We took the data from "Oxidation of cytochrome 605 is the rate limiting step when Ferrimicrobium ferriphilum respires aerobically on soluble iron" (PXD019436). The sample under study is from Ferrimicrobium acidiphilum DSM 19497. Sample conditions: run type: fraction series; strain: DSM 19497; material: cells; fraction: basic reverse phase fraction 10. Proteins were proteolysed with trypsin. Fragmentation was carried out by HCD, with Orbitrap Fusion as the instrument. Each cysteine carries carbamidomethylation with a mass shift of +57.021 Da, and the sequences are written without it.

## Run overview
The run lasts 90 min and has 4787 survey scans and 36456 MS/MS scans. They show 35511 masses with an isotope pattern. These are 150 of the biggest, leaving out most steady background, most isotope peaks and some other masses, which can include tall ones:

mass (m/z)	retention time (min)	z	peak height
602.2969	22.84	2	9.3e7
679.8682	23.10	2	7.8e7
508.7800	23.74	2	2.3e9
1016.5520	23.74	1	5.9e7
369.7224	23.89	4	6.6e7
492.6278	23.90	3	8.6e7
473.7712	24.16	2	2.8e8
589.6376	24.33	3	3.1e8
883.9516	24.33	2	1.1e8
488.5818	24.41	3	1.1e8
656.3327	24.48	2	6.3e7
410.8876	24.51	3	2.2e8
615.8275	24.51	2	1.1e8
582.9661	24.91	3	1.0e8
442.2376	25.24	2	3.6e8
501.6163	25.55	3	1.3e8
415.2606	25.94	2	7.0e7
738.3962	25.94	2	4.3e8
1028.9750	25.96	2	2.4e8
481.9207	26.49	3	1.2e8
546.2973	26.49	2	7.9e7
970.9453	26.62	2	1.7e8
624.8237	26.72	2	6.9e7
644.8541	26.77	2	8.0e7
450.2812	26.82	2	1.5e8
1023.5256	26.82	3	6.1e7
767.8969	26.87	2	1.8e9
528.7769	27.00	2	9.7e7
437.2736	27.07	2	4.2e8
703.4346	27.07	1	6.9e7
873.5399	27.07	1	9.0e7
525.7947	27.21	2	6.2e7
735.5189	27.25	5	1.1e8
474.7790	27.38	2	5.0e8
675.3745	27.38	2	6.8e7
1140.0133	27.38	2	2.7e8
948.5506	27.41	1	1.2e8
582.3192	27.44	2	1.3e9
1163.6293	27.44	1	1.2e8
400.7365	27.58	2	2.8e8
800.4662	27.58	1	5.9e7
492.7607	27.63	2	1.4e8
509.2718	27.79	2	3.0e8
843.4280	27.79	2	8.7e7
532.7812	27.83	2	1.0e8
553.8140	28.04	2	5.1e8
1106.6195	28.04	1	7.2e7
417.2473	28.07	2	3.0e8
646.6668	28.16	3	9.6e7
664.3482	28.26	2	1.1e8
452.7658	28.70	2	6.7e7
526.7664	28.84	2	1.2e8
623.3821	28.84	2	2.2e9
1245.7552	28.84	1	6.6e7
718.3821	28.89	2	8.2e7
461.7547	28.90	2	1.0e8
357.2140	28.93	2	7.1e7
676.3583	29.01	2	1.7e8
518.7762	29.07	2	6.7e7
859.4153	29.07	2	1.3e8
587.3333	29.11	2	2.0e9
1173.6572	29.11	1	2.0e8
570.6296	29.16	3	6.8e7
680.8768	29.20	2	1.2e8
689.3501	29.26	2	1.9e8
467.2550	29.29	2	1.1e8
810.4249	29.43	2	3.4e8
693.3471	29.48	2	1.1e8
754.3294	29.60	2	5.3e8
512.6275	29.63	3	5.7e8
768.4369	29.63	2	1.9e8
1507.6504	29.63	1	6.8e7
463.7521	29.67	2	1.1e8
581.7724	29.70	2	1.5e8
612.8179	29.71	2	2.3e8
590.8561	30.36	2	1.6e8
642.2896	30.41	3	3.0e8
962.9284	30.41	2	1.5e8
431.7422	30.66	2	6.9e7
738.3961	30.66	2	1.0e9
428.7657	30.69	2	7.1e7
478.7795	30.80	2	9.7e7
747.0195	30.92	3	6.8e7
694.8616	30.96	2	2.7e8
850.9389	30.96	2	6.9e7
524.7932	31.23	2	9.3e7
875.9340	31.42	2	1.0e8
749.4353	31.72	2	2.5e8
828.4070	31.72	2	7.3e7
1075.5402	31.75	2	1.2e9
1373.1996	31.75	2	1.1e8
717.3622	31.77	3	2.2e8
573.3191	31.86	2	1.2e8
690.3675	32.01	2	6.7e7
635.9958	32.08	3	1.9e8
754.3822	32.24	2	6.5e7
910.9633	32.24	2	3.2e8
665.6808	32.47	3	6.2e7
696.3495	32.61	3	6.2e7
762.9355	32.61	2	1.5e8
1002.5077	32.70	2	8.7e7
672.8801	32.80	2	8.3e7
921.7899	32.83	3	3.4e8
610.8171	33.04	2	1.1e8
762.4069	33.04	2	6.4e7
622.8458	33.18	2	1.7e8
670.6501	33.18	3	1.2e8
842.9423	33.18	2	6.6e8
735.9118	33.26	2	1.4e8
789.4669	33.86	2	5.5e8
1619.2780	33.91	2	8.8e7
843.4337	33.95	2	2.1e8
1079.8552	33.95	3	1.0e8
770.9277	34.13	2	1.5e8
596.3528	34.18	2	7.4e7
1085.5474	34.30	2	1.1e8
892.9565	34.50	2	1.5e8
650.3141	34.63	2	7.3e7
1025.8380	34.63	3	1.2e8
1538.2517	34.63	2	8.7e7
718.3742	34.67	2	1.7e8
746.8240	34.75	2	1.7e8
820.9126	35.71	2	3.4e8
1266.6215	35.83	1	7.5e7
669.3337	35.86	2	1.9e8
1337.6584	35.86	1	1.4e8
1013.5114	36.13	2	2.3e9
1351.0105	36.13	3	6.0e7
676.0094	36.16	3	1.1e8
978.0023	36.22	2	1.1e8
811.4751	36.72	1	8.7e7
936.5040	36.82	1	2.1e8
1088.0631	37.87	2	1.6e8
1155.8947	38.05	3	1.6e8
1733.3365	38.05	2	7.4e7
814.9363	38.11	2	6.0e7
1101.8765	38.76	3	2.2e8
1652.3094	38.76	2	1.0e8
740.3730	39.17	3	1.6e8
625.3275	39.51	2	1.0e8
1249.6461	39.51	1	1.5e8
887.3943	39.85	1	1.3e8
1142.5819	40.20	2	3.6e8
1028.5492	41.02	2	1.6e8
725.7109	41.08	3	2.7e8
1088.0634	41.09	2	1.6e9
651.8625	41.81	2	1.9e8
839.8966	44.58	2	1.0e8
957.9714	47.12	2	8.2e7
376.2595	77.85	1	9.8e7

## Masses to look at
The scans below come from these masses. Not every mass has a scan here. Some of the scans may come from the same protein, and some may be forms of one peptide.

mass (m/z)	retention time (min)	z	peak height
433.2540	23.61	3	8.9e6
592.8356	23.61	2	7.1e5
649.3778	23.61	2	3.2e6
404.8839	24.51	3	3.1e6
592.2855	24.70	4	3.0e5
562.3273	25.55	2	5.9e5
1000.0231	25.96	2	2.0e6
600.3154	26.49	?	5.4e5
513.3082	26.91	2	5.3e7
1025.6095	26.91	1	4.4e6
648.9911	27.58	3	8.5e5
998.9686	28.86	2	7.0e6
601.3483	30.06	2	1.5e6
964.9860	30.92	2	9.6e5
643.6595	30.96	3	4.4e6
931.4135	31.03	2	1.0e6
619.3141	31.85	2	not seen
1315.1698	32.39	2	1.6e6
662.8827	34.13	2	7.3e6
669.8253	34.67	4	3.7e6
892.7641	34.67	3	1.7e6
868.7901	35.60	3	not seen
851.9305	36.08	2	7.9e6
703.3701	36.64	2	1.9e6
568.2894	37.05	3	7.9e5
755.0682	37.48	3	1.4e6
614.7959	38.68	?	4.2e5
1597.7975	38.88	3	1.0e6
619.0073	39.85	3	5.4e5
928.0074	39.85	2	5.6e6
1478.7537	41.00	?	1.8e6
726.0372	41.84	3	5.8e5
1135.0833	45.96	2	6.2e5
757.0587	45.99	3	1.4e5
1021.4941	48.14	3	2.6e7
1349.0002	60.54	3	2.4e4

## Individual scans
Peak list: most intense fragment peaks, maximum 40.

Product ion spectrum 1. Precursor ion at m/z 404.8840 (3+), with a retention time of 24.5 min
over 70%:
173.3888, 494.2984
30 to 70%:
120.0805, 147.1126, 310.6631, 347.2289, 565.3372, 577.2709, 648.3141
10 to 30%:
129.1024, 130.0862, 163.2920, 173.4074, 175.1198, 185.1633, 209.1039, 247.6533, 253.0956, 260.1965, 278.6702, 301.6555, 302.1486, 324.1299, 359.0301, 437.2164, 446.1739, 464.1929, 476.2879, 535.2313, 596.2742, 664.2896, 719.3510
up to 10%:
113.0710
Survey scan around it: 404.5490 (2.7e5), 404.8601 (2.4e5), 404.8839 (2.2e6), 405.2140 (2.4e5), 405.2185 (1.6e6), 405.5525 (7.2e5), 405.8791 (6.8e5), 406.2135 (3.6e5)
Peaks accounted for:
y1 +K 147.1126
y2 +L 260.1965
y3 +S 347.2289
y4 +F 494.2984
y4++ 247.6533
y5 +A 565.3372
b4 437.2164
b6 +AS[-18.0106] 577.2709
b7 +A 648.3141
b8 +A 719.3510
y1-H2O 129.1024
y1-NH3 130.0862
y4-H2O 476.2879
internal-AH 209.1039
internal-HD 253.0956
internal-AHD 324.1299
immonium F 120.0805
Peptide matches: {"LAHDAS[-18.0106]AAFSLK": 0.75, "LAHD[-18.0106]ASAAFSLK": 0.10, "anything else": 0.15}
Protein: DUF4232 domain-containing protein (FEAC_03240, A0A0D8FYV9)

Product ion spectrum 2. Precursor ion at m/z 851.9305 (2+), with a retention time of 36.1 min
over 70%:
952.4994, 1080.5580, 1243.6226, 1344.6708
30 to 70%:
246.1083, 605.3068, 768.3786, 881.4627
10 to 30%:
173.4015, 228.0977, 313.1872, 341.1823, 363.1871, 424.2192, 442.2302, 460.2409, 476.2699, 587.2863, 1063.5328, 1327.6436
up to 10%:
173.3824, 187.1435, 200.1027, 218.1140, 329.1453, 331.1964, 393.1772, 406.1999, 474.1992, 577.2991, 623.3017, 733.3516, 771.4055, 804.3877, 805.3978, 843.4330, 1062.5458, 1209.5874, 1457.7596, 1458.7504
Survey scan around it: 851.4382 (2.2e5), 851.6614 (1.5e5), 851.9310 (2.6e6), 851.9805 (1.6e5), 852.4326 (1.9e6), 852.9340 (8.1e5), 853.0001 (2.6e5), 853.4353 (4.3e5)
Peaks accounted for:
y3 +SQ[+0.9840]K 363.1871
y4 +L 476.2699
y6 +YE 768.3786
y7 +L 881.4627
y8 +A 952.4994
y9 +Q 1080.5580
y10 +Y 1243.6226
y11 +T 1344.6708
y12 +L 1457.7596
b3 +SGT 246.1083
b5 +LT 460.2409
b6 +Y 623.3017
y9-H2O 1062.5458
y9-NH3 1063.5328
y11-NH3 1327.6436
b3-H2O 228.0977
b4-H2O 341.1823
b5-H2O 442.2302
b7-H2O 733.3516
b8-H2O 804.3877
b11-H2O 1209.5874
a3 218.1140
internal-QA 200.1027
internal-QAL 313.1872
internal-TYQ 393.1772
internal-LYE 406.1999
b8-H2O isotope 805.3978
y12 isotope 1458.7504
Peptide matches: {"SGTLTYQALYELSQ[+0.9840]K": 0.98}
Protein: Succinate--CoA ligase [ADP-forming] subunit alpha (sucD, A0A0D8FSZ0)

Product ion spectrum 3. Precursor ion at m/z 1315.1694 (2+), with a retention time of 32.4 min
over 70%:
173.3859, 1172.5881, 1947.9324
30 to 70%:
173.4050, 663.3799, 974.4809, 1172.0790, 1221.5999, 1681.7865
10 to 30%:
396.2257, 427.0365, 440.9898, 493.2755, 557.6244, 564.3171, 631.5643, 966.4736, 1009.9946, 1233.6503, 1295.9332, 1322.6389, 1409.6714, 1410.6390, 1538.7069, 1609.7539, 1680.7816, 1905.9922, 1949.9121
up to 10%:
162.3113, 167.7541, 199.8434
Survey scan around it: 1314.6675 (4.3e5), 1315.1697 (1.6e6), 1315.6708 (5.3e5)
Peaks accounted for:
y9 966.4736
y12 +PTG 1221.5999
y13 +T 1322.6389
y14 +S 1409.6714
y15 +E 1538.7069
y16 +A 1609.7539
y17 +A 1680.7816
y20 +PGI 1947.9324
y20++ 974.4809
y21++ +A 1009.9946
y25++ 1172.0790
b22 1905.9922
b8-H2O 663.3799
internal-PGGLA 396.2257
internal-PGGLAP 493.2755
y25++ isotope 1172.5881
y17 isotope 1681.7865
Peptide matches: {"VSVPGGLAPGIAAESTPTGATASTTQMR picked at isotope +1": 0.90}
Protein: Pseudomonalisin (pcp3, A0A0D8FWC4)

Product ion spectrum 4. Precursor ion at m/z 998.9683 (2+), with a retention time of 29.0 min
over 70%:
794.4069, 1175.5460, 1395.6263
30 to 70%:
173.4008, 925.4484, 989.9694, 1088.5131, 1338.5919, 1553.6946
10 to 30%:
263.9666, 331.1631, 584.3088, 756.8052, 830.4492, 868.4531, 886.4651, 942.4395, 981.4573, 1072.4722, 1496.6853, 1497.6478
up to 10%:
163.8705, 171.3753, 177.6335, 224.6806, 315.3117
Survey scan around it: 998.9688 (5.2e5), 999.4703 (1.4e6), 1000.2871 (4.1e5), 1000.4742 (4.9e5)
Peaks accounted for: -
Peptide matches: unidentified

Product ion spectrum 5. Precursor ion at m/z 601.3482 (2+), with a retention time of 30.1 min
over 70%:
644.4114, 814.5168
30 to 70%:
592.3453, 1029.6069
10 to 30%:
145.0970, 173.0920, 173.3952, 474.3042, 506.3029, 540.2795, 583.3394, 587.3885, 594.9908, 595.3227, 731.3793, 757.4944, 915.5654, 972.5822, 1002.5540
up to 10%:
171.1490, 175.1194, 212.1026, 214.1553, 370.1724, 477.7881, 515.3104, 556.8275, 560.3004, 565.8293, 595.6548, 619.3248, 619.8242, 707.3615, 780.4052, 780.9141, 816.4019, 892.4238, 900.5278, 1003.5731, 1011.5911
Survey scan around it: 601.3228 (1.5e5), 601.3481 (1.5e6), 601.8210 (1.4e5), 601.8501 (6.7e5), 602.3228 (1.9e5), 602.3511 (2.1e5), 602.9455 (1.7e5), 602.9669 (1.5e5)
Peaks accounted for:
y1 +R 175.1194
y4 +SIV 474.3042
y5 +L 587.3885
y6 +G 644.4114
y7 +L 757.4944
y8 +G 814.5168
y9 +T 915.5654
y10 +G 972.5822
y11 +G 1029.6069
y11++ 515.3104
y12++ +T 565.8293
b2 +AT 173.0920
y10-H2O++ 477.7881
y11-H2O 1011.5911
y11-H2O++ 506.3029
y12-H2O++ 556.8275
b3-H2O 212.1026
b5-H2O 370.1724
b7-H2O 540.2795
a2 145.0970
precursor-H2O++ 592.3453
Peptide matches: {"ATGGTGLGLSIVR": 0.99}
Protein: Sensor-like histidine kinase SenX3 (senX3, A0A0D8FR34)

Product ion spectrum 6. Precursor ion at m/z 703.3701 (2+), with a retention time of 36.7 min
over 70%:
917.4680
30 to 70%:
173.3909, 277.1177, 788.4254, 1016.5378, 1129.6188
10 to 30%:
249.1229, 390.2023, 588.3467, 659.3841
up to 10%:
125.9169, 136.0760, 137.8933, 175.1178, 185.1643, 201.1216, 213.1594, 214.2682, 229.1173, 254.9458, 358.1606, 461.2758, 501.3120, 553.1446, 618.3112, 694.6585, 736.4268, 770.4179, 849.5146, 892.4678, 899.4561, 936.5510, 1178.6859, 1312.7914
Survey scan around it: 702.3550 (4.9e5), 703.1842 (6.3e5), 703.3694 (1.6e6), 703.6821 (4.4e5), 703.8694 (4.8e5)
Peaks accounted for:
y1 +R 175.1178
y4 +NVL 501.3120
y5 +S 588.3467
y6 +A 659.3841
y7 +E 788.4254
y8 +E 917.4680
y9 +V 1016.5378
y10 +L 1129.6188
b2 +FE 277.1177
b3 +L 390.2023
b5 +VE 618.3112
y7-H2O 770.4179
y8-H2O 899.4561
a2 249.1229
internal-LV-CO 185.1643
internal-VE-CO 201.1216
internal-LV 213.1594
internal-VE 229.1173
internal-VEE 358.1606
Peptide matches: {"FELVEEASNVLR": 0.99}
Protein: [acyl-carrier-protein] S-malonyltransferase (baeC, A0A0D8FSJ5)

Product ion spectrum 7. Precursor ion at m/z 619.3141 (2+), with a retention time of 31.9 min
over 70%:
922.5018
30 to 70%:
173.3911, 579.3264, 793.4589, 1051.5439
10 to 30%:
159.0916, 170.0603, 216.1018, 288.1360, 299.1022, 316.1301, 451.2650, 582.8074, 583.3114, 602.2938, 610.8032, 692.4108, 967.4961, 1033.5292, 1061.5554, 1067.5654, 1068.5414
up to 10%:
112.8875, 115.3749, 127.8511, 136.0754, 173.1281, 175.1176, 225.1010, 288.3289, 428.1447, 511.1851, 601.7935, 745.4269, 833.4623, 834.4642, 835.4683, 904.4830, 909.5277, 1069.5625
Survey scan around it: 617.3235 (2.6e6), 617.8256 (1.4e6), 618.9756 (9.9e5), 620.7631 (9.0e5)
Peaks accounted for:
y1 +R 175.1176
y3 +YL 451.2650
y4 +Q 579.3264
y5 +I 692.4108
y6 +T 793.4589
y7 +E 922.5018
y8 +E 1051.5439
b2 +WE 316.1301
y7-H2O 904.4830
y8-H2O 1033.5292
a2 288.1360
precursor-NH3++ 610.8032
immonium Y 136.0754
immonium W 159.0916
Peptide matches: {"WEETIQYLR": 0.99}
Protein: [acyl-carrier-protein] S-malonyltransferase (baeC, A0A0D8FSJ5)

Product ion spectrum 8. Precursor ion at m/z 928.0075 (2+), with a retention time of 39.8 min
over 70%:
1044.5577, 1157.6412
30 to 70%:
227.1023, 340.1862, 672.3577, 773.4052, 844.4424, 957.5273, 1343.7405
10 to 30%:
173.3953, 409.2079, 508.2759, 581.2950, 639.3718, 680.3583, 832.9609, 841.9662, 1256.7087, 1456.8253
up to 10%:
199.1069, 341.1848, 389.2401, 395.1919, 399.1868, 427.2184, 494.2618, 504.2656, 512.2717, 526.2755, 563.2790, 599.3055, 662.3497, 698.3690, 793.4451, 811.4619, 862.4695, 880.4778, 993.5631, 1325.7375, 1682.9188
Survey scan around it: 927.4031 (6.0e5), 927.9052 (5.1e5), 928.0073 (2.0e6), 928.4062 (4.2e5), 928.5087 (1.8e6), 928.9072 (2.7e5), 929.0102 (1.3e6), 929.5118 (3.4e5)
Peaks accounted for:
y3 +LEK 389.2401
y4 +D 504.2656
y6 +PA 672.3577
y7 +T 773.4052
y8 +A 844.4424
y9 +I 957.5273
y10 +S 1044.5577
y11 +L 1157.6412
y12 +V 1256.7087
y13 +S 1343.7405
y14 +L 1456.8253
y15++ +E 793.4451
y16 +P 1682.9188
y16++ 841.9662
b4 399.1868
b5 +L 512.2717
b6 +S 599.3055
b7 +V 698.3690
b8 +L 811.4619
y13-H2O 1325.7375
y16-H2O++ 832.9609
b5-H2O 494.2618
b6-H2O 581.2950
b7-H2O 680.3583
b9-H2O 880.4778
b10-H2O 993.5631
internal-TP 199.1069
internal-PE 227.1023
internal-PEL 340.1862
internal-ATPA 341.1848
internal-PELS 427.2184
internal-PELSVL 639.3718
Peptide matches: {"TAPELSVLSIATPADLEK": 0.99}
Protein: [acyl-carrier-protein] S-malonyltransferase (baeC, A0A0D8FSJ5)

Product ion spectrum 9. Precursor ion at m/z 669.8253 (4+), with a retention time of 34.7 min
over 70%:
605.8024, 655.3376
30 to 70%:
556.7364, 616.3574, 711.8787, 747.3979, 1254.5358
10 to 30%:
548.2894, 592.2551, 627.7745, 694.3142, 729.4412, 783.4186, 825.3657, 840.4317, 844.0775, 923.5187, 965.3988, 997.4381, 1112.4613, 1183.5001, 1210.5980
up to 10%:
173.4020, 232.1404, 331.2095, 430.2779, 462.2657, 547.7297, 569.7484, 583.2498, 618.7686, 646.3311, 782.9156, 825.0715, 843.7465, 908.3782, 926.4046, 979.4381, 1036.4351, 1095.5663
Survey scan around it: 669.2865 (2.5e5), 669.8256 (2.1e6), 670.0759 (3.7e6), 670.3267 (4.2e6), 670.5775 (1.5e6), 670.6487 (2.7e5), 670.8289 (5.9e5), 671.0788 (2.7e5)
Peaks accounted for:
y2 +GR 232.1404
y3 +V 331.2095
y4 +V 430.2779
y5 +W 616.3574
y6 +I 729.4412
y8 +GH 923.5187
y8++ 462.2657
y10 +GD 1095.5663
y10++ 548.2894
y11 +D 1210.5980
y11++ 605.8024
y12++ +V 655.3376
y13++ +L 711.8787
y14++ +A 747.3979
y15++ +A 782.9156
y16++ +D 840.4317
y24+++ 843.7465
b8 926.4046
b9 +A 997.4381
b10 +D 1112.4613
b10++ 556.7364
b11 +A 1183.5001
b11++ 592.2551
b12 +A 1254.5358
b12++ 627.7745
y12-H2O++ 646.3311
b10-H2O++ 547.7297
b11-H2O++ 583.2498
b12-H2O++ 618.7686
y15++ isotope 783.4186
y24+++ isotope 844.0775
Peptide matches: {"FGADRYDTADAALVDGDGHIWVVGR": 0.99}
Protein: acetate--CoA ligase (acsA1, A0A0D8FU52)

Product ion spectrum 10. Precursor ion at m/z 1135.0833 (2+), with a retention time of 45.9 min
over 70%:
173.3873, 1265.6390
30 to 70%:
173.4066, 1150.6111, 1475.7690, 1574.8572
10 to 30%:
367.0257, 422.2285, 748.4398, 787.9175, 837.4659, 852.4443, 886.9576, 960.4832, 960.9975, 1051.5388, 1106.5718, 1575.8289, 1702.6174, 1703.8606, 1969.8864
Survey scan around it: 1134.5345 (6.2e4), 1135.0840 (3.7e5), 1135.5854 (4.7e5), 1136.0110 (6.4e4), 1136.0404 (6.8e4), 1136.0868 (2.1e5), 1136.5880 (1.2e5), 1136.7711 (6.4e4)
Peaks accounted for:
b7 748.4398
b10 +SSE 1051.5388
b11 +V 1150.6111
b12 +D 1265.6390
b14 +PL 1475.7690
b15 +V 1574.8572
b15++ 787.9175
b16 +E 1703.8606
b16++ 852.4443
b17-H2O++ 886.9576
b18-H2O++ 960.4832
Peptide matches: {"ILAHELASSEVDPLVESFLAE": 0.90}
Protein: ATP synthase subunit b (atpF, A0A0D8FWR0)

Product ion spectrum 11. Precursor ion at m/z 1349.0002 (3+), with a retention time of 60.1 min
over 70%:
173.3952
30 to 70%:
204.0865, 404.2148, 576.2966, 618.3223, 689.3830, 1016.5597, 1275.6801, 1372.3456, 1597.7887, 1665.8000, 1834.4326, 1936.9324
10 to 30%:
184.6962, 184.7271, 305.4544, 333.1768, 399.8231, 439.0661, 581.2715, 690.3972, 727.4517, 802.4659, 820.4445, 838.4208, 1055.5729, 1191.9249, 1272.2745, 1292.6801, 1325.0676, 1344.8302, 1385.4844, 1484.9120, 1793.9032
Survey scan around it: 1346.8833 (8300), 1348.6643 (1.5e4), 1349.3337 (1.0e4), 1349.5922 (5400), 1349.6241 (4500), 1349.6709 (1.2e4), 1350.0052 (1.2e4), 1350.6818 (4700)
Peaks accounted for: -
Peptide matches: unassigned

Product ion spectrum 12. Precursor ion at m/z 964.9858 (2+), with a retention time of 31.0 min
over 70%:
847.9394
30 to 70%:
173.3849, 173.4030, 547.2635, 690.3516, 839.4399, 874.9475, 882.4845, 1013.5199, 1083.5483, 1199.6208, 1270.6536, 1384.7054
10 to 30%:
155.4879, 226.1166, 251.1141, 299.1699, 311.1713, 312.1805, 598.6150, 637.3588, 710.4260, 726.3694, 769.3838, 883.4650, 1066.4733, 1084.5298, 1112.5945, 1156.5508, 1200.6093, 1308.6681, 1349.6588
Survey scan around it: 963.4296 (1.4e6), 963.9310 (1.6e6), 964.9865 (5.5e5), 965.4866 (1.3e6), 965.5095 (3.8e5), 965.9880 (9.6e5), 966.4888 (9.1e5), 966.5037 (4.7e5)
Peaks accounted for:
y2 +HR 312.1805
y6 710.4260
y8 +GD 882.4845
y9 +M 1013.5199
y10 +V 1112.5945
y11 +S 1199.6208
y12 +A 1270.6536
y13 +N 1384.7054
y16++ +PNV 847.9394
internal-PNV 311.1713
Peptide matches: {"AYPNVNASVMGDSLVVHR": 0.99}
Protein: Dihydrolipoamide acetyltransferase component of pyruvate dehydrogenase complex (sucB, A0A0D8FY22)

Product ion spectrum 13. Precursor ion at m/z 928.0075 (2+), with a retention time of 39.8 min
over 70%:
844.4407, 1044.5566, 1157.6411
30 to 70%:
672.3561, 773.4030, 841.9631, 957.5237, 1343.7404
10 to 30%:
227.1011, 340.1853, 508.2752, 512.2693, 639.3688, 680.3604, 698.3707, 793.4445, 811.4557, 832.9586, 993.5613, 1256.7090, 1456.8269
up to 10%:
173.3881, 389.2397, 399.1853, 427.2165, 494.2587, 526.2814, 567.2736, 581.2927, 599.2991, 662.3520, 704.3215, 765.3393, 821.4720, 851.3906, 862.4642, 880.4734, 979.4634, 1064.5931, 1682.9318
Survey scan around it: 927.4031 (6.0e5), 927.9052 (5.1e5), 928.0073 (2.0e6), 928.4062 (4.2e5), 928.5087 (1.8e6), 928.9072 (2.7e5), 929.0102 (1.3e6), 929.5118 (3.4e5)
Same precursor as scan 8 and at about the same time. Shared peaks include that scan's y10, y11, y12, y13, y14, y15++, y16 and y16++.
Peaks accounted for:
y3 +LEK 389.2397
y6 +PAD 672.3561
y7 +T 773.4030
y8 +A 844.4407
y9 +I 957.5237
y10 +S 1044.5566
y11 +L 1157.6411
y12 +V 1256.7090
y13 +S 1343.7404
y14 +L 1456.8269
y15++ +E 793.4445
y16 +P 1682.9318
y16++ 841.9631
b4 399.1853
b5 +L 512.2693
b6 +S 599.2991
b7 +V 698.3707
b8 +L 811.4557
y16-H2O++ 832.9586
b5-H2O 494.2587
b6-H2O 581.2927
b7-H2O 680.3604
b9-H2O 880.4734
b10-H2O 993.5613
b11-H2O 1064.5931
internal-PE 227.1011
internal-PEL 340.1853
internal-PELS 427.2165
internal-PELSVL 639.3688
Peptide matches: {"TAPELSVLSIATPADLEK": 0.99}
Protein: [acyl-carrier-protein] S-malonyltransferase (baeC, A0A0D8FSJ5)

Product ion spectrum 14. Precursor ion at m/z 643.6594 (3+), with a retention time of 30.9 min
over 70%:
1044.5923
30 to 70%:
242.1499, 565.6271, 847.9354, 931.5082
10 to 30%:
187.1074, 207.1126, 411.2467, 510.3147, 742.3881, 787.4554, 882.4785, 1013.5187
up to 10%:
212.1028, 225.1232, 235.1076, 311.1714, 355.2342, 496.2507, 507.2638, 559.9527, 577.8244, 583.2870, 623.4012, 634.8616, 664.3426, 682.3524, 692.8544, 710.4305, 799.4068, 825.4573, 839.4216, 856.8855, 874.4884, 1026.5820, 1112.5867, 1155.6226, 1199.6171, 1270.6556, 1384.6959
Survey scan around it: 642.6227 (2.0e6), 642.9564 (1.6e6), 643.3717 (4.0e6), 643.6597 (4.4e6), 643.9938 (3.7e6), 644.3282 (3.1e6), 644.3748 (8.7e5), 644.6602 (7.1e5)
The same neutral mass as scan 12, in a different charge state and at about the same time. Recurring here: scan 12's y6, y8, y9, y10, y11, y12, y13 and y16++.
Peaks accounted for:
y3 +VHR 411.2467
y4 +V 510.3147
y5 +L 623.4012
y6 +S 710.4305
y7 +D 825.4573
y8 +G 882.4785
y9 +M 1013.5187
y9++ 507.2638
y10 +V 1112.5867
y11 +S 1199.6171
y12 +A 1270.6556
y13 +N 1384.6959
y13++ 692.8544
y14++ +V 742.3881
y15++ +N 799.4068
y16++ +P 847.9354
y16+++ 565.6271
b2 +AY 235.1076
y16-NH3++ 839.4216
a2 207.1126
internal-PNV 311.1714
internal-PNVNA 496.2507
internal-PNVNAS 583.2870
Peptide matches: {"AYPNVNASVMGDSLVVHR": 0.99}
Protein: Dihydrolipoamide acetyltransferase component of pyruvate dehydrogenase complex (sucB, A0A0D8FY22)

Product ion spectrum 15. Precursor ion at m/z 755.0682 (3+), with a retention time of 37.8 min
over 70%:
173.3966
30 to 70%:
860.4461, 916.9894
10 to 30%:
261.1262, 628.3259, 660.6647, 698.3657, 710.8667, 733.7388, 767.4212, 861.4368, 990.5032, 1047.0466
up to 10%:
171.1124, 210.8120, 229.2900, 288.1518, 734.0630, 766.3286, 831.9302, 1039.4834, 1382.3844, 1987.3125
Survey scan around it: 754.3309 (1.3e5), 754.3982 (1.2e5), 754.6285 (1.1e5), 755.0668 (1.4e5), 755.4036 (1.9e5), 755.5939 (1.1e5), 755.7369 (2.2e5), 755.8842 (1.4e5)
Peaks accounted for:
y13++ 710.8667
y14++ +I 767.4212
y15++ +E 831.9302
y16++ +G 860.4461
y17++ +I 916.9894
y18++ +M[+15.9949] 990.5032
y19++ +L 1047.0466
y19+++ 698.3657
b2 +AV 171.1124
precursor-CH4SO+++ 733.7388
internal-LM[+15.9949] 261.1262
Peptide matches: {"AVLM[+15.9949]IGEIGGEEEEKAALFIK": 0.90}
Protein: Succinate--CoA ligase [ADP-forming] subunit alpha (sucD, A0A0D8FSZ0)

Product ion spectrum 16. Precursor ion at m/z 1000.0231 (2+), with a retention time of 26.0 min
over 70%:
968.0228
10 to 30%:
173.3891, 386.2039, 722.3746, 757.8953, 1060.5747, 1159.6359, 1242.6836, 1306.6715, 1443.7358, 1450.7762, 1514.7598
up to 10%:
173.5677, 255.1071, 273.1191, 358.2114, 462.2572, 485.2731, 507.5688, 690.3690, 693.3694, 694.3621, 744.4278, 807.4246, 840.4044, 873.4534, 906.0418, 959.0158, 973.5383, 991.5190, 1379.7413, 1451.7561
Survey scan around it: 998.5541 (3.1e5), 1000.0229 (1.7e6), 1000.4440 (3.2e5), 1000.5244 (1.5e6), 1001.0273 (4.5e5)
Peaks accounted for:
y8 744.4278
y10 +TQ 973.5383
y11 +S 1060.5747
y12 +V 1159.6359
y13 +M[+15.9949] 1306.6715
y14 +H 1443.7358
y14++ 722.3746
y15 +A 1514.7598
y15++ 757.8953
y16++ +V 807.4246
b3 +SAN 273.1191
b4 +L 386.2039
b5 +V 485.2731
b7 +AH 693.3694
b8 +M[+15.9949] 840.4044
y13-CH4SO 1242.6836
y14-CH4SO 1379.7413
y14-CH4SO++ 690.3690
y15-CH4SO 1450.7762
b3-H2O 255.1071
a4 358.2114
precursor-CH4SO++ 968.0228
precursor-NH3++ 991.5190
Peptide matches: {"SANLVAHM[+15.9949]VSTQGAAGSIIR": 0.90}
Protein: DUF4232 domain-containing protein (FEAC_03240, A0A0D8FYV9)

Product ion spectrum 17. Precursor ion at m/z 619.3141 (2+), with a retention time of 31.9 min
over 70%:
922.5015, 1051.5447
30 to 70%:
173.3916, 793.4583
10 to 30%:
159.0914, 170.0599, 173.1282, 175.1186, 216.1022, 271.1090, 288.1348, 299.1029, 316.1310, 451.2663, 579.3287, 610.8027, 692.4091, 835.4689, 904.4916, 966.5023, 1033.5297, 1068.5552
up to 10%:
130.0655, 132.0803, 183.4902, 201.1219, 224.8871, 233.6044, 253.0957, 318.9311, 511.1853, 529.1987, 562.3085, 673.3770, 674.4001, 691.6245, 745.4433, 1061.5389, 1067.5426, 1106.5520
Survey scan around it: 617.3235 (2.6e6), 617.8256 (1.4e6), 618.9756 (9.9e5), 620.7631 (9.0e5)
The same precursor as scan 7 and at about the same time. Shared peaks include that scan's b2, y1, y3, y4, y5, y6, y7 and y8.
Peaks accounted for:
y1 +R 175.1186
y3 +YL 451.2663
y4 +Q 579.3287
y5 +I 692.4091
y6 +T 793.4583
y7 +E 922.5015
y8 +E 1051.5447
b2 +WE 316.1310
y4-NH3 562.3085
y7-H2O 904.4916
y8-H2O 1033.5297
a2 288.1348
precursor-NH3++ 610.8027
immonium W 159.0914
Peptide matches: {"WEETIQYLR": 0.99}
Protein: [acyl-carrier-protein] S-malonyltransferase (baeC, A0A0D8FSJ5)

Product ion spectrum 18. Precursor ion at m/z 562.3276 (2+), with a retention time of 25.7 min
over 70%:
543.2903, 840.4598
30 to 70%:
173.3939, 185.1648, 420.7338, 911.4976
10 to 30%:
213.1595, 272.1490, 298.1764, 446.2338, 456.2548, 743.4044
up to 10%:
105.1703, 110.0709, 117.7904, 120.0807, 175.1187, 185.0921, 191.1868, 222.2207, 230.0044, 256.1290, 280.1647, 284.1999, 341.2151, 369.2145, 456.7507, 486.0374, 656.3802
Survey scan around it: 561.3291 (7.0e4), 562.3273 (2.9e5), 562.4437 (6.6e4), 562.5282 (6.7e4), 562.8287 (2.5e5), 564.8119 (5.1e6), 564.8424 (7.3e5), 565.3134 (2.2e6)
Peaks accounted for:
y1 +R 175.1187
y4 +PSS 446.2338
y5 +P 543.2903
y5++ 272.1490
y6 +L 656.3802
y7 +S 743.4044
y8 +P 840.4598
y8++ 420.7338
y9 +A 911.4976
y9++ 456.2548
b2 +LV 213.1595
b3 +A 284.1999
a2 185.1648
internal-PS 185.0921
internal-APS 256.1290
internal-PSL-H2O 280.1647
internal-PSL 298.1764
internal-APSL 369.2145
Peptide matches: {"LVAPSLPPSSR": 0.99}
Protein: acetate--CoA ligase (acsA1, A0A0D8FU52)

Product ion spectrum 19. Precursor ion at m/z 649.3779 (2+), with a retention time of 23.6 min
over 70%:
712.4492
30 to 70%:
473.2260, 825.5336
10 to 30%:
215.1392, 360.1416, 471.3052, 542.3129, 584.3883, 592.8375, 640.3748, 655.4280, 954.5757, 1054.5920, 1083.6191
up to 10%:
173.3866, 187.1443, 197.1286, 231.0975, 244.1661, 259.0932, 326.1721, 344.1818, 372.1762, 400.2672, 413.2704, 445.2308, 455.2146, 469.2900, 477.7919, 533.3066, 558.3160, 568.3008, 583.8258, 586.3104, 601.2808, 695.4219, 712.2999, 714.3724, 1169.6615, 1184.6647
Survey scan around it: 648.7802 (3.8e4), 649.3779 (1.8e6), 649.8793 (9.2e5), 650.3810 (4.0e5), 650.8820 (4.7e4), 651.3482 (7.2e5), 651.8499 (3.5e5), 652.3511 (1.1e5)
Peaks accounted for:
y2 +PK 244.1661
y3 +R 400.2672
y4 +A 471.3052
y5 +I 584.3883
y6 +A 655.4280
y7 +G 712.4492
y8 +I 825.5336
y8++ 413.2704
y9 +E 954.5757
y9++ 477.7919
y10 +E 1083.6191
y10++ 542.3129
y11 +T 1184.6647
y11++ 592.8375
b2 +IT 215.1392
b3 +E 344.1818
b4 +E 473.2260
b5 +I 586.3104
b7 +GA 714.3724
b10 +IAR 1054.5920
y7-NH3 695.4219
y10-H2O++ 533.3066
y11-H2O++ 583.8258
b2-H2O 197.1286
b3-H2O 326.1721
b4-H2O 455.2146
b5-H2O 568.3008
a2 187.1443
a4 445.2308
a5 558.3160
precursor-H2O++ 640.3748
internal-TE 231.0975
internal-EE 259.0932
internal-TEE 360.1416
internal-EEI 372.1762
Peptide matches: {"ITEEIGAIARPK": 0.99}
Protein: acetate--CoA ligase (acsA1, A0A0D8FU52)

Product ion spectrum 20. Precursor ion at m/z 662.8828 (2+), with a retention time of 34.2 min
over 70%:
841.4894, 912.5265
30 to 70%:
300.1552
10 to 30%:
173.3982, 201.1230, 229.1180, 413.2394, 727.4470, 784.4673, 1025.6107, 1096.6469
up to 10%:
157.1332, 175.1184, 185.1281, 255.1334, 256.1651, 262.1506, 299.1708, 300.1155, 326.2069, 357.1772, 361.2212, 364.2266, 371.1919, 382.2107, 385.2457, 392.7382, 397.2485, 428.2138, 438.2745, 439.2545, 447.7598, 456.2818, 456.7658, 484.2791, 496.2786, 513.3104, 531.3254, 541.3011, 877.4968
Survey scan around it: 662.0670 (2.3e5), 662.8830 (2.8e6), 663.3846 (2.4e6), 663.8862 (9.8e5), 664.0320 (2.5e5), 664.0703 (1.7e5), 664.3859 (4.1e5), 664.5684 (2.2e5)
Peaks accounted for:
y1 +R 175.1184
y2 +S 262.1506
y3 +V 361.2212
y5 +GI 531.3254
y7 +PV 727.4470
y7++ 364.2266
y8 +G 784.4673
y8++ 392.7382
y9 +G 841.4894
y10 +A 912.5265
y10++ 456.7658
y11 +L 1025.6107
y11++ 513.3104
y12 +A 1096.6469
b2 +DI 229.1180
b3 +A 300.1552
b4 +L 413.2394
b5 +A 484.2791
b6 +G 541.3011
y10-H2O++ 447.7598
a2 201.1230
a4 385.2457
a5 456.2818
internal-IA-CO 157.1332
internal-IA 185.1281
internal-ALA 256.1651
internal-LAGG 299.1708
Peptide matches: {"DIALAGGPVGIVSR": 0.99}
Protein: Succinate--CoA ligase [ADP-forming] subunit alpha (sucD, A0A0D8FSZ0)

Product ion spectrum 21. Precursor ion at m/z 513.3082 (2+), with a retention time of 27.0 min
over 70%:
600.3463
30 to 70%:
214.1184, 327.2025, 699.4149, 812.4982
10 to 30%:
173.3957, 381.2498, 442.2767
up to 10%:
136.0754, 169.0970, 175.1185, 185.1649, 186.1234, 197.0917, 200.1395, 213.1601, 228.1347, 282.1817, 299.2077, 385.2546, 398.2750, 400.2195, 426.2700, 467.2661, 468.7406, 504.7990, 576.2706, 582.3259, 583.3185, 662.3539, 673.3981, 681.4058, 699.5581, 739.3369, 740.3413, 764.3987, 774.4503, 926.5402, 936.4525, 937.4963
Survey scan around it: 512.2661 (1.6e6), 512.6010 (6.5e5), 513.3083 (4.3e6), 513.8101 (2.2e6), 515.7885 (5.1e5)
Peaks accounted for:
y1 +R 175.1185
y3 +PI 385.2546
y4 +G 442.2767
y6 +SA 600.3463
y7 +V 699.4149
y8 +L 812.4982
y9 +N 926.5402
b2 +VN 214.1184
b3 +L 327.2025
b4 +V 426.2700
y6-NH3 583.3185
y7-H2O 681.4058
b2-NH3 197.0917
a2 186.1234
a3 299.2077
a4 398.2750
precursor-NH3++ 504.7990
internal-LV-CO 185.1649
internal-NL-CO 200.1395
internal-LV 213.1601
internal-NL 228.1347
Peptide matches: {"VNLVSAGPIR": 0.99}
Protein: Enoyl-[acyl-carrier-protein] reductase [NADH] (inhA, A0A0D8FYU6)

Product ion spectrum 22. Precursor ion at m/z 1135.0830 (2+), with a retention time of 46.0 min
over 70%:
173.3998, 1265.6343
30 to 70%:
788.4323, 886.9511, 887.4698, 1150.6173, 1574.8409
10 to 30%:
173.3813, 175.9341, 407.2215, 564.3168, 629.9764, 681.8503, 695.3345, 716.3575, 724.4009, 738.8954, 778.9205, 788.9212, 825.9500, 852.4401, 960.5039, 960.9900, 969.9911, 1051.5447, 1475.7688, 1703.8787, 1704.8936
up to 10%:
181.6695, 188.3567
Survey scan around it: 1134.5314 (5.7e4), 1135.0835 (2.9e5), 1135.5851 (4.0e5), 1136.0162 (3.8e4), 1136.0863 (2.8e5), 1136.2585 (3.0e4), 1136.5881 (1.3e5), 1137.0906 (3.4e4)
Same precursor as scan 10 and at about the same time. The peaks in common include scan 10's b10, b11, b12, b14, b15, b16 and b16++.
Peaks accounted for:
y6 695.3345
b5 564.3168
b10 1051.5447
b11 +V 1150.6173
b12 +D 1265.6343
b13++ +P 681.8503
b14 +L 1475.7688
b15 +V 1574.8409
b16 +E 1703.8787
b16++ 852.4401
b15-H2O++ 778.9205
b17-H2O++ 886.9511
b18-H2O++ 960.5039
b16 isotope 1704.8936
Peptide matches: {"ILAHELASSEVDPLVESFLAE": 0.90}
Protein: ATP synthase subunit b (atpF, A0A0D8FWR0)

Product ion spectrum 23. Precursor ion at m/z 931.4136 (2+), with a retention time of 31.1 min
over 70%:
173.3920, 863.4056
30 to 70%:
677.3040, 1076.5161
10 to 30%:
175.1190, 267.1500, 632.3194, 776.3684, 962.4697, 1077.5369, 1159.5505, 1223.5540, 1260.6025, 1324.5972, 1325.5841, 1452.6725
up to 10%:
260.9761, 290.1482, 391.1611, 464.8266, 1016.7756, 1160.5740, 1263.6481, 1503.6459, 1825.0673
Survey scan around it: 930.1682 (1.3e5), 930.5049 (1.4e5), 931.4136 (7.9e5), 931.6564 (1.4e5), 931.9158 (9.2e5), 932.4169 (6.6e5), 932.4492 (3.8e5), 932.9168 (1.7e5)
Peaks accounted for:
y1 +R 175.1190
y2 +D 290.1482
y5 +NCI 677.3040
y6 +V 776.3684
y7 +S 863.4056
y8 +V 962.4697
y9 +N 1076.5161
y10 +M[+15.9949] 1223.5540
y11 +T 1324.5972
y13 +GA 1452.6725
y10-CH4SO 1159.5505
y11-CH4SO 1260.6025
a2 267.1500
internal-FDGA 391.1611
Peptide matches: {"FFDGATM[+15.9949]NVSVNCIDR": 0.99}
Protein: acetate--CoA ligase (acsA1, A0A0D8FU52)

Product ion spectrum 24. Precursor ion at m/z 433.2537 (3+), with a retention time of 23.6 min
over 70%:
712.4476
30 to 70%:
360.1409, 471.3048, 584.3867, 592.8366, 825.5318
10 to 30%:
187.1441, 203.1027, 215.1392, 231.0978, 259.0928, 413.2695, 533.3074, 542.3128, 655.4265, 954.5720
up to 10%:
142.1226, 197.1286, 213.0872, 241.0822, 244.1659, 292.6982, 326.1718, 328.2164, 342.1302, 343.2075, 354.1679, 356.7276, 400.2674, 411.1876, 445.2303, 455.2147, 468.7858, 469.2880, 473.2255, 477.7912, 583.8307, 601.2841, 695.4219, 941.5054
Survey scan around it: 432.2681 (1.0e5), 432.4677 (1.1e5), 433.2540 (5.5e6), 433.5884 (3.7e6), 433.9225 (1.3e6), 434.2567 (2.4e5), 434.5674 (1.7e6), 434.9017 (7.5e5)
The same neutral mass as scan 19, in a different charge state and at about the same time. The peaks in common include that scan's y6, y7, y8, y8++, y9, y9++, y10++ and y11++.
Peaks accounted for:
y2 +PK 244.1659
y3 +R 400.2674
y4 +A 471.3048
y5 +I 584.3867
y5++ 292.6982
y6 +A 655.4265
y6++ 328.2164
y7 +G 712.4476
y7++ 356.7276
y8 +I 825.5318
y8++ 413.2695
y9 +E 954.5720
y9++ 477.7912
y10++ +E 542.3128
y11++ +T 592.8366
b2 +IT 215.1392
b4 +EE 473.2255
y7-NH3 695.4219
y9-H2O++ 468.7858
y10-H2O++ 533.3074
y11-H2O++ 583.8307
b2-H2O 197.1286
b3-H2O 326.1718
b4-H2O 455.2147
a2 187.1441
a4 445.2303
internal-TE-CO 203.1027
internal-TE-H2O 213.0872
internal-TE 231.0978
internal-EE-H2O 241.0822
internal-EE 259.0928
internal-TEE-H2O 342.1302
internal-TEE 360.1409
y9-H2O++ isotope 469.2880
Peptide matches: {"ITEEIGAIARPK": 0.99}
Protein: acetate--CoA ligase (acsA1, A0A0D8FU52)

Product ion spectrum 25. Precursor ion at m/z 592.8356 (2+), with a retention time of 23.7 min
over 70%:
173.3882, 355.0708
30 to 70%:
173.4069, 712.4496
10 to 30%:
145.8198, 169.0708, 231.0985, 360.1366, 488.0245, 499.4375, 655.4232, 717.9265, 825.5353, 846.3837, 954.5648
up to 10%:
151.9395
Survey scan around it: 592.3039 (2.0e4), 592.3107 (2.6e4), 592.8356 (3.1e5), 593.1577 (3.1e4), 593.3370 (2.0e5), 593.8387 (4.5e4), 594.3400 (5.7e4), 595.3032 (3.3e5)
Against scan 24, the neutral mass is about 113.08 Da lighter. The two peak together, so the shorter may have broken off the longer in the ion source. The peaks in common include scan 24's y6, y7, y8 and y9. Moved by the same mass: scan 24's b4 to 360.1366 (b3 here).
Peaks accounted for:
y6 655.4232
y7 +G 712.4496
y8 +I 825.5353
y9 +E 954.5648
b2 +TE 231.0985
b3 +E 360.1366
Peptide matches: {"TEEIGAIARPK": 0.90}
Protein: acetate--CoA ligase (acsA1, A0A0D8FU52)

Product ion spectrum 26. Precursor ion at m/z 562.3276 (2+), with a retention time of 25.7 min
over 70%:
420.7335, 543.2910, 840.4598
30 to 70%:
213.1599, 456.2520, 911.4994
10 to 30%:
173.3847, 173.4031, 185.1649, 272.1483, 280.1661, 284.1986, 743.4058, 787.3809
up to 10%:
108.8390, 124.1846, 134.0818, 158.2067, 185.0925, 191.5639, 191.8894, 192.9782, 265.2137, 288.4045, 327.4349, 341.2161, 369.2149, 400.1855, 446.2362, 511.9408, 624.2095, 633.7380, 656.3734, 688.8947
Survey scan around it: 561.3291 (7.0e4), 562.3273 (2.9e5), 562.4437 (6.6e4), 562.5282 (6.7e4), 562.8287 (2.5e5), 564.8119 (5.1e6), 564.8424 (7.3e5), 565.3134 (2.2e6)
Same precursor as scan 18 and at about the same time. Recurring here: scan 18's y5, y5++, y6, y7, y8, y8++, y9 and y9++.
Peaks accounted for:
y4 446.2362
y5 +P 543.2910
y5++ 272.1483
y6 +L 656.3734
y7 +S 743.4058
y8 +P 840.4598
y8++ 420.7335
y9 +A 911.4994
y9++ 456.2520
b2 +LV 213.1599
b3 +A 284.1986
a2 185.1649
internal-PS 185.0925
internal-APSL 369.2149
Peptide matches: {"LVAPSLPPSSR": 0.99}
Protein: acetate--CoA ligase (acsA1, A0A0D8FU52)

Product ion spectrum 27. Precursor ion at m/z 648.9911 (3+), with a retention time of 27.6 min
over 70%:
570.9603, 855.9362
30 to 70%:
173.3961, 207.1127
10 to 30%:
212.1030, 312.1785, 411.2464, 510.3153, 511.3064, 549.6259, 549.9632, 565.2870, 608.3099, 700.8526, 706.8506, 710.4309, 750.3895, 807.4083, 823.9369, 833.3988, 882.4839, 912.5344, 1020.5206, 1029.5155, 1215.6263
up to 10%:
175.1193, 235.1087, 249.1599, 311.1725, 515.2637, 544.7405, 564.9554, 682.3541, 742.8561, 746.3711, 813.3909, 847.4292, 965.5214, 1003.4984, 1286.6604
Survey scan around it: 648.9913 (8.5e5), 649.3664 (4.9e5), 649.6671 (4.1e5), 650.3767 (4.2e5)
Against scan 12, this peptide measures about 15.99 Da heavier. The peaks in common include that scan's y2, y6 and y8. Moved by the same mass, divided by the ion's charge: scan 12's y9 to 1029.5155, y11 to 1215.6263, y12 to 1286.6604, y16++ to 855.9362.
Peaks accounted for:
y1 +R 175.1193
y2 +H 312.1785
y3 +V 411.2464
y4 +V 510.3153
y6 +SL 710.4309
y8 +GD 882.4839
y9 +M[+15.9949] 1029.5155
y9++ 515.2637
y11 +SV 1215.6263
y11++ 608.3099
y12 +A 1286.6604
y13++ +N 700.8526
y14++ +V 750.3895
y15++ +N 807.4083
y16++ +P 855.9362
y16+++ 570.9603
b2 +AY 235.1087
y9-CH4SO 965.5214
y16-CH4SO++ 823.9369
y16-NH3++ 847.4292
a2 207.1127
internal-PN 212.1030
internal-PNV 311.1725
Peptide matches: {"AYPNVNASVM[+15.9949]GDSLVVHR": 0.99}
Protein: Dihydrolipoamide acetyltransferase component of pyruvate dehydrogenase complex (sucB, A0A0D8FY22)

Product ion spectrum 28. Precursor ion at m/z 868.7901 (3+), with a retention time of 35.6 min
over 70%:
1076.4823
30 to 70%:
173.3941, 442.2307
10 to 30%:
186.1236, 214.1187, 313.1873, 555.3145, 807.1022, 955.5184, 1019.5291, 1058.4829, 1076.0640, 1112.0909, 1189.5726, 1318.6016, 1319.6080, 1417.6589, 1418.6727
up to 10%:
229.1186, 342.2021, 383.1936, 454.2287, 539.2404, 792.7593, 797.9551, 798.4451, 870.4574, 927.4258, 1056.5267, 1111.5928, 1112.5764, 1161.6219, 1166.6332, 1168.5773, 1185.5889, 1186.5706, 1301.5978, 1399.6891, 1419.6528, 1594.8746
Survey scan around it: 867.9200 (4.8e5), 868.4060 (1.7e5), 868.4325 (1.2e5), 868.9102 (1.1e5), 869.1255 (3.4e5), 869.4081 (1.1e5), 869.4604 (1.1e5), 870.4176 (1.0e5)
Peaks accounted for:
y11 1166.6332
y15 1594.8746
y15++ 797.9551
y19++ 1019.5291
y20++ +I 1076.0640
y21++ +A 1111.5928
b4 383.1936
b5 +A 454.2287
y21++ isotope 1112.0909
Peptide matches: {"ADPVAIEANEPAFIIYTSGTTAKPK": 0.60, "anything else": 0.40}
Protein: acetate--CoA ligase (acsA1, A0A0D8FU52), if the peptide is right

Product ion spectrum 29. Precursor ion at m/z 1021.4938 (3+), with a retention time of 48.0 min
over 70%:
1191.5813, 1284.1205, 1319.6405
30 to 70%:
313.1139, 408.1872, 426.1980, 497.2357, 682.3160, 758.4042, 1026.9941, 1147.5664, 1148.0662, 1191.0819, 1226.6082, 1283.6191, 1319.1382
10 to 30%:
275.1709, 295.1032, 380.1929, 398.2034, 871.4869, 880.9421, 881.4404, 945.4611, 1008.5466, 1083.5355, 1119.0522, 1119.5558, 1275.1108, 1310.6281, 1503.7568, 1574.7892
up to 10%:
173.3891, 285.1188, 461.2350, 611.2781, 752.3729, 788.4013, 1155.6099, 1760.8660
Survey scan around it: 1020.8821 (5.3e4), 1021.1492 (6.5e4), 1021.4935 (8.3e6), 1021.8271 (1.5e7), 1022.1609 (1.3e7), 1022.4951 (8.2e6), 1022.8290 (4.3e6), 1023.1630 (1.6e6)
Peaks accounted for: -
Peptide matches: unidentified

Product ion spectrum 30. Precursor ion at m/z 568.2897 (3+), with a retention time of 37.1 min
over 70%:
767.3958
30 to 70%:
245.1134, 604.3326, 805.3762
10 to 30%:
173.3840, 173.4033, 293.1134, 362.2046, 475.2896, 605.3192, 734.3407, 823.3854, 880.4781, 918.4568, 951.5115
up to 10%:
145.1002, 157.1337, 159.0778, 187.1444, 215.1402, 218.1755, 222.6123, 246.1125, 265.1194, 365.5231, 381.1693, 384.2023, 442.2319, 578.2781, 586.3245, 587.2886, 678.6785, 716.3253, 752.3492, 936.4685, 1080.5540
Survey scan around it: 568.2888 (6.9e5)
Peaks accounted for:
y3 +SQK 362.2046
y4 +L 475.2896
y5 +E 604.3326
y6 +Y 767.3958
y6++ 384.2023
y7 +L 880.4781
y8 +A 951.5115
y9 +Q[+0.9840] 1080.5540
b3 +SGT 246.1125
b7 752.3492
b8 +A 823.3854
b9 +L 936.4685
y5-H2O 586.3245
b5-H2O 442.2319
b7-H2O 734.3407
b8-H2O 805.3762
b9-H2O 918.4568
internal-GT 159.0778
internal-TL-CO 187.1444
internal-TL 215.1402
internal-TY 265.1194
internal-YQ[+0.9840] 293.1134
Peptide matches: {"SGTLTYQ[+0.9840]ALYELSQK": 0.98}
Protein: Succinate--CoA ligase [ADP-forming] subunit alpha (sucD, A0A0D8FSZ0)

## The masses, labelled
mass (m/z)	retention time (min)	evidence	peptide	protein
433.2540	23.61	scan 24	ITEEIGAIARPK	acsA1
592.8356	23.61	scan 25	TEEIGAIARPK	acsA1
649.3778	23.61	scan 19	ITEEIGAIARPK	acsA1
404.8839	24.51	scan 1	LAHDAS[-18.0106]AAFSLK (site uncertain)	DUF4232 domain-containing protein (A0A0D8FYV9)
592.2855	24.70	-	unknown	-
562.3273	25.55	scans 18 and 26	LVAPSLPPSSR	acsA1
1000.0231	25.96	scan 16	SANLVAHM[+15.9949]VSTQGAAGSIIR	DUF4232 domain-containing protein (A0A0D8FYV9)
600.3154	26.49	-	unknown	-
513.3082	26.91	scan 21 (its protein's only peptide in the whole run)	VNLVSAGPIR	inhA (rests on one peptide)
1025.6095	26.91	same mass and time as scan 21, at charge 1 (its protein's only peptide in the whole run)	VNLVSAGPIR	inhA (rests on one peptide)
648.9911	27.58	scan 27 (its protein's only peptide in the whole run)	AYPNVNASVM[+15.9949]GDSLVVHR	sucB (rests on one peptide)
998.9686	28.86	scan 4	unknown	-
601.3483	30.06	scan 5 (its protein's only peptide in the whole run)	ATGGTGLGLSIVR	senX3 (rests on one peptide)
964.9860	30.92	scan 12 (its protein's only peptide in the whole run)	AYPNVNASVMGDSLVVHR	sucB (rests on one peptide)
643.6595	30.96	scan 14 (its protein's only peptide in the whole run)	AYPNVNASVMGDSLVVHR	sucB (rests on one peptide)
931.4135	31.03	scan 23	FFDGATM[+15.9949]NVSVNCIDR	acsA1
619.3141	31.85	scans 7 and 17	WEETIQYLR	baeC
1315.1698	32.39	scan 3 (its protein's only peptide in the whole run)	VSVPGGLAPGIAAESTPTGATASTTQMR picked at isotope +1	pcp3 (rests on one peptide)
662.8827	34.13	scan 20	DIALAGGPVGIVSR	sucD
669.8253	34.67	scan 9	FGADRYDTADAALVDGDGHIWVVGR	acsA1
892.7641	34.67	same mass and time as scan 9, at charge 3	FGADRYDTADAALVDGDGHIWVVGR	acsA1
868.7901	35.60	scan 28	ADPVAIEANEPAFIIYTSGTTAKPK (uncertain)	acsA1, if the peptide is right
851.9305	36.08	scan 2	SGTLTYQALYELSQ[+0.9840]K	sucD
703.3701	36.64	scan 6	FELVEEASNVLR	baeC
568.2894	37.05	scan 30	SGTLTYQ[+0.9840]ALYELSQK	sucD
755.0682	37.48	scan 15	AVLM[+15.9949]IGEIGGEEEEKAALFIK	sucD
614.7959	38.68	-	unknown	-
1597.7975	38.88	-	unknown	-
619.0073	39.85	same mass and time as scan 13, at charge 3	TAPELSVLSIATPADLEK	baeC
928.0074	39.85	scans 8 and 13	TAPELSVLSIATPADLEK	baeC
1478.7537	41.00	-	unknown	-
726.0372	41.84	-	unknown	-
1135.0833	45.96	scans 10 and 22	ILAHELASSEVDPLVESFLAE	atpF
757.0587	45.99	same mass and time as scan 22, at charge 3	ILAHELASSEVDPLVESFLAE	atpF
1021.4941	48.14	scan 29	unknown	-
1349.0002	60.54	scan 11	unknown	-

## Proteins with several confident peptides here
- Scans 1 and 16: 2 peptides of DUF4232 domain-containing protein (FEAC_03240, A0A0D8FYV9). These scans cover residues 73-92 and 138-149 of its 212 residues.
- Scans 2, 15, 20 and 30: 3 peptides of Succinate--CoA ligase [ADP-forming] subunit alpha (sucD, A0A0D8FSZ0). These scans cover residues 143-171 and 206-226 of its 294 residues.
- Scans 6, 7, 8, 13 and 17: 3 peptides of [acyl-carrier-protein] S-malonyltransferase (baeC, A0A0D8FSJ5). These scans cover residues 26-37, 250-258 and 281-298 of its 401 residues.
- Scans 9, 18, 19, 23, 24, 25 and 26: 5 peptides of acetate--CoA ligase (acsA1, A0A0D8FU52). These scans cover residues 20-30, 83-98, 503-527 and 593-604 of its 655 residues. Scan 28 may belong here too.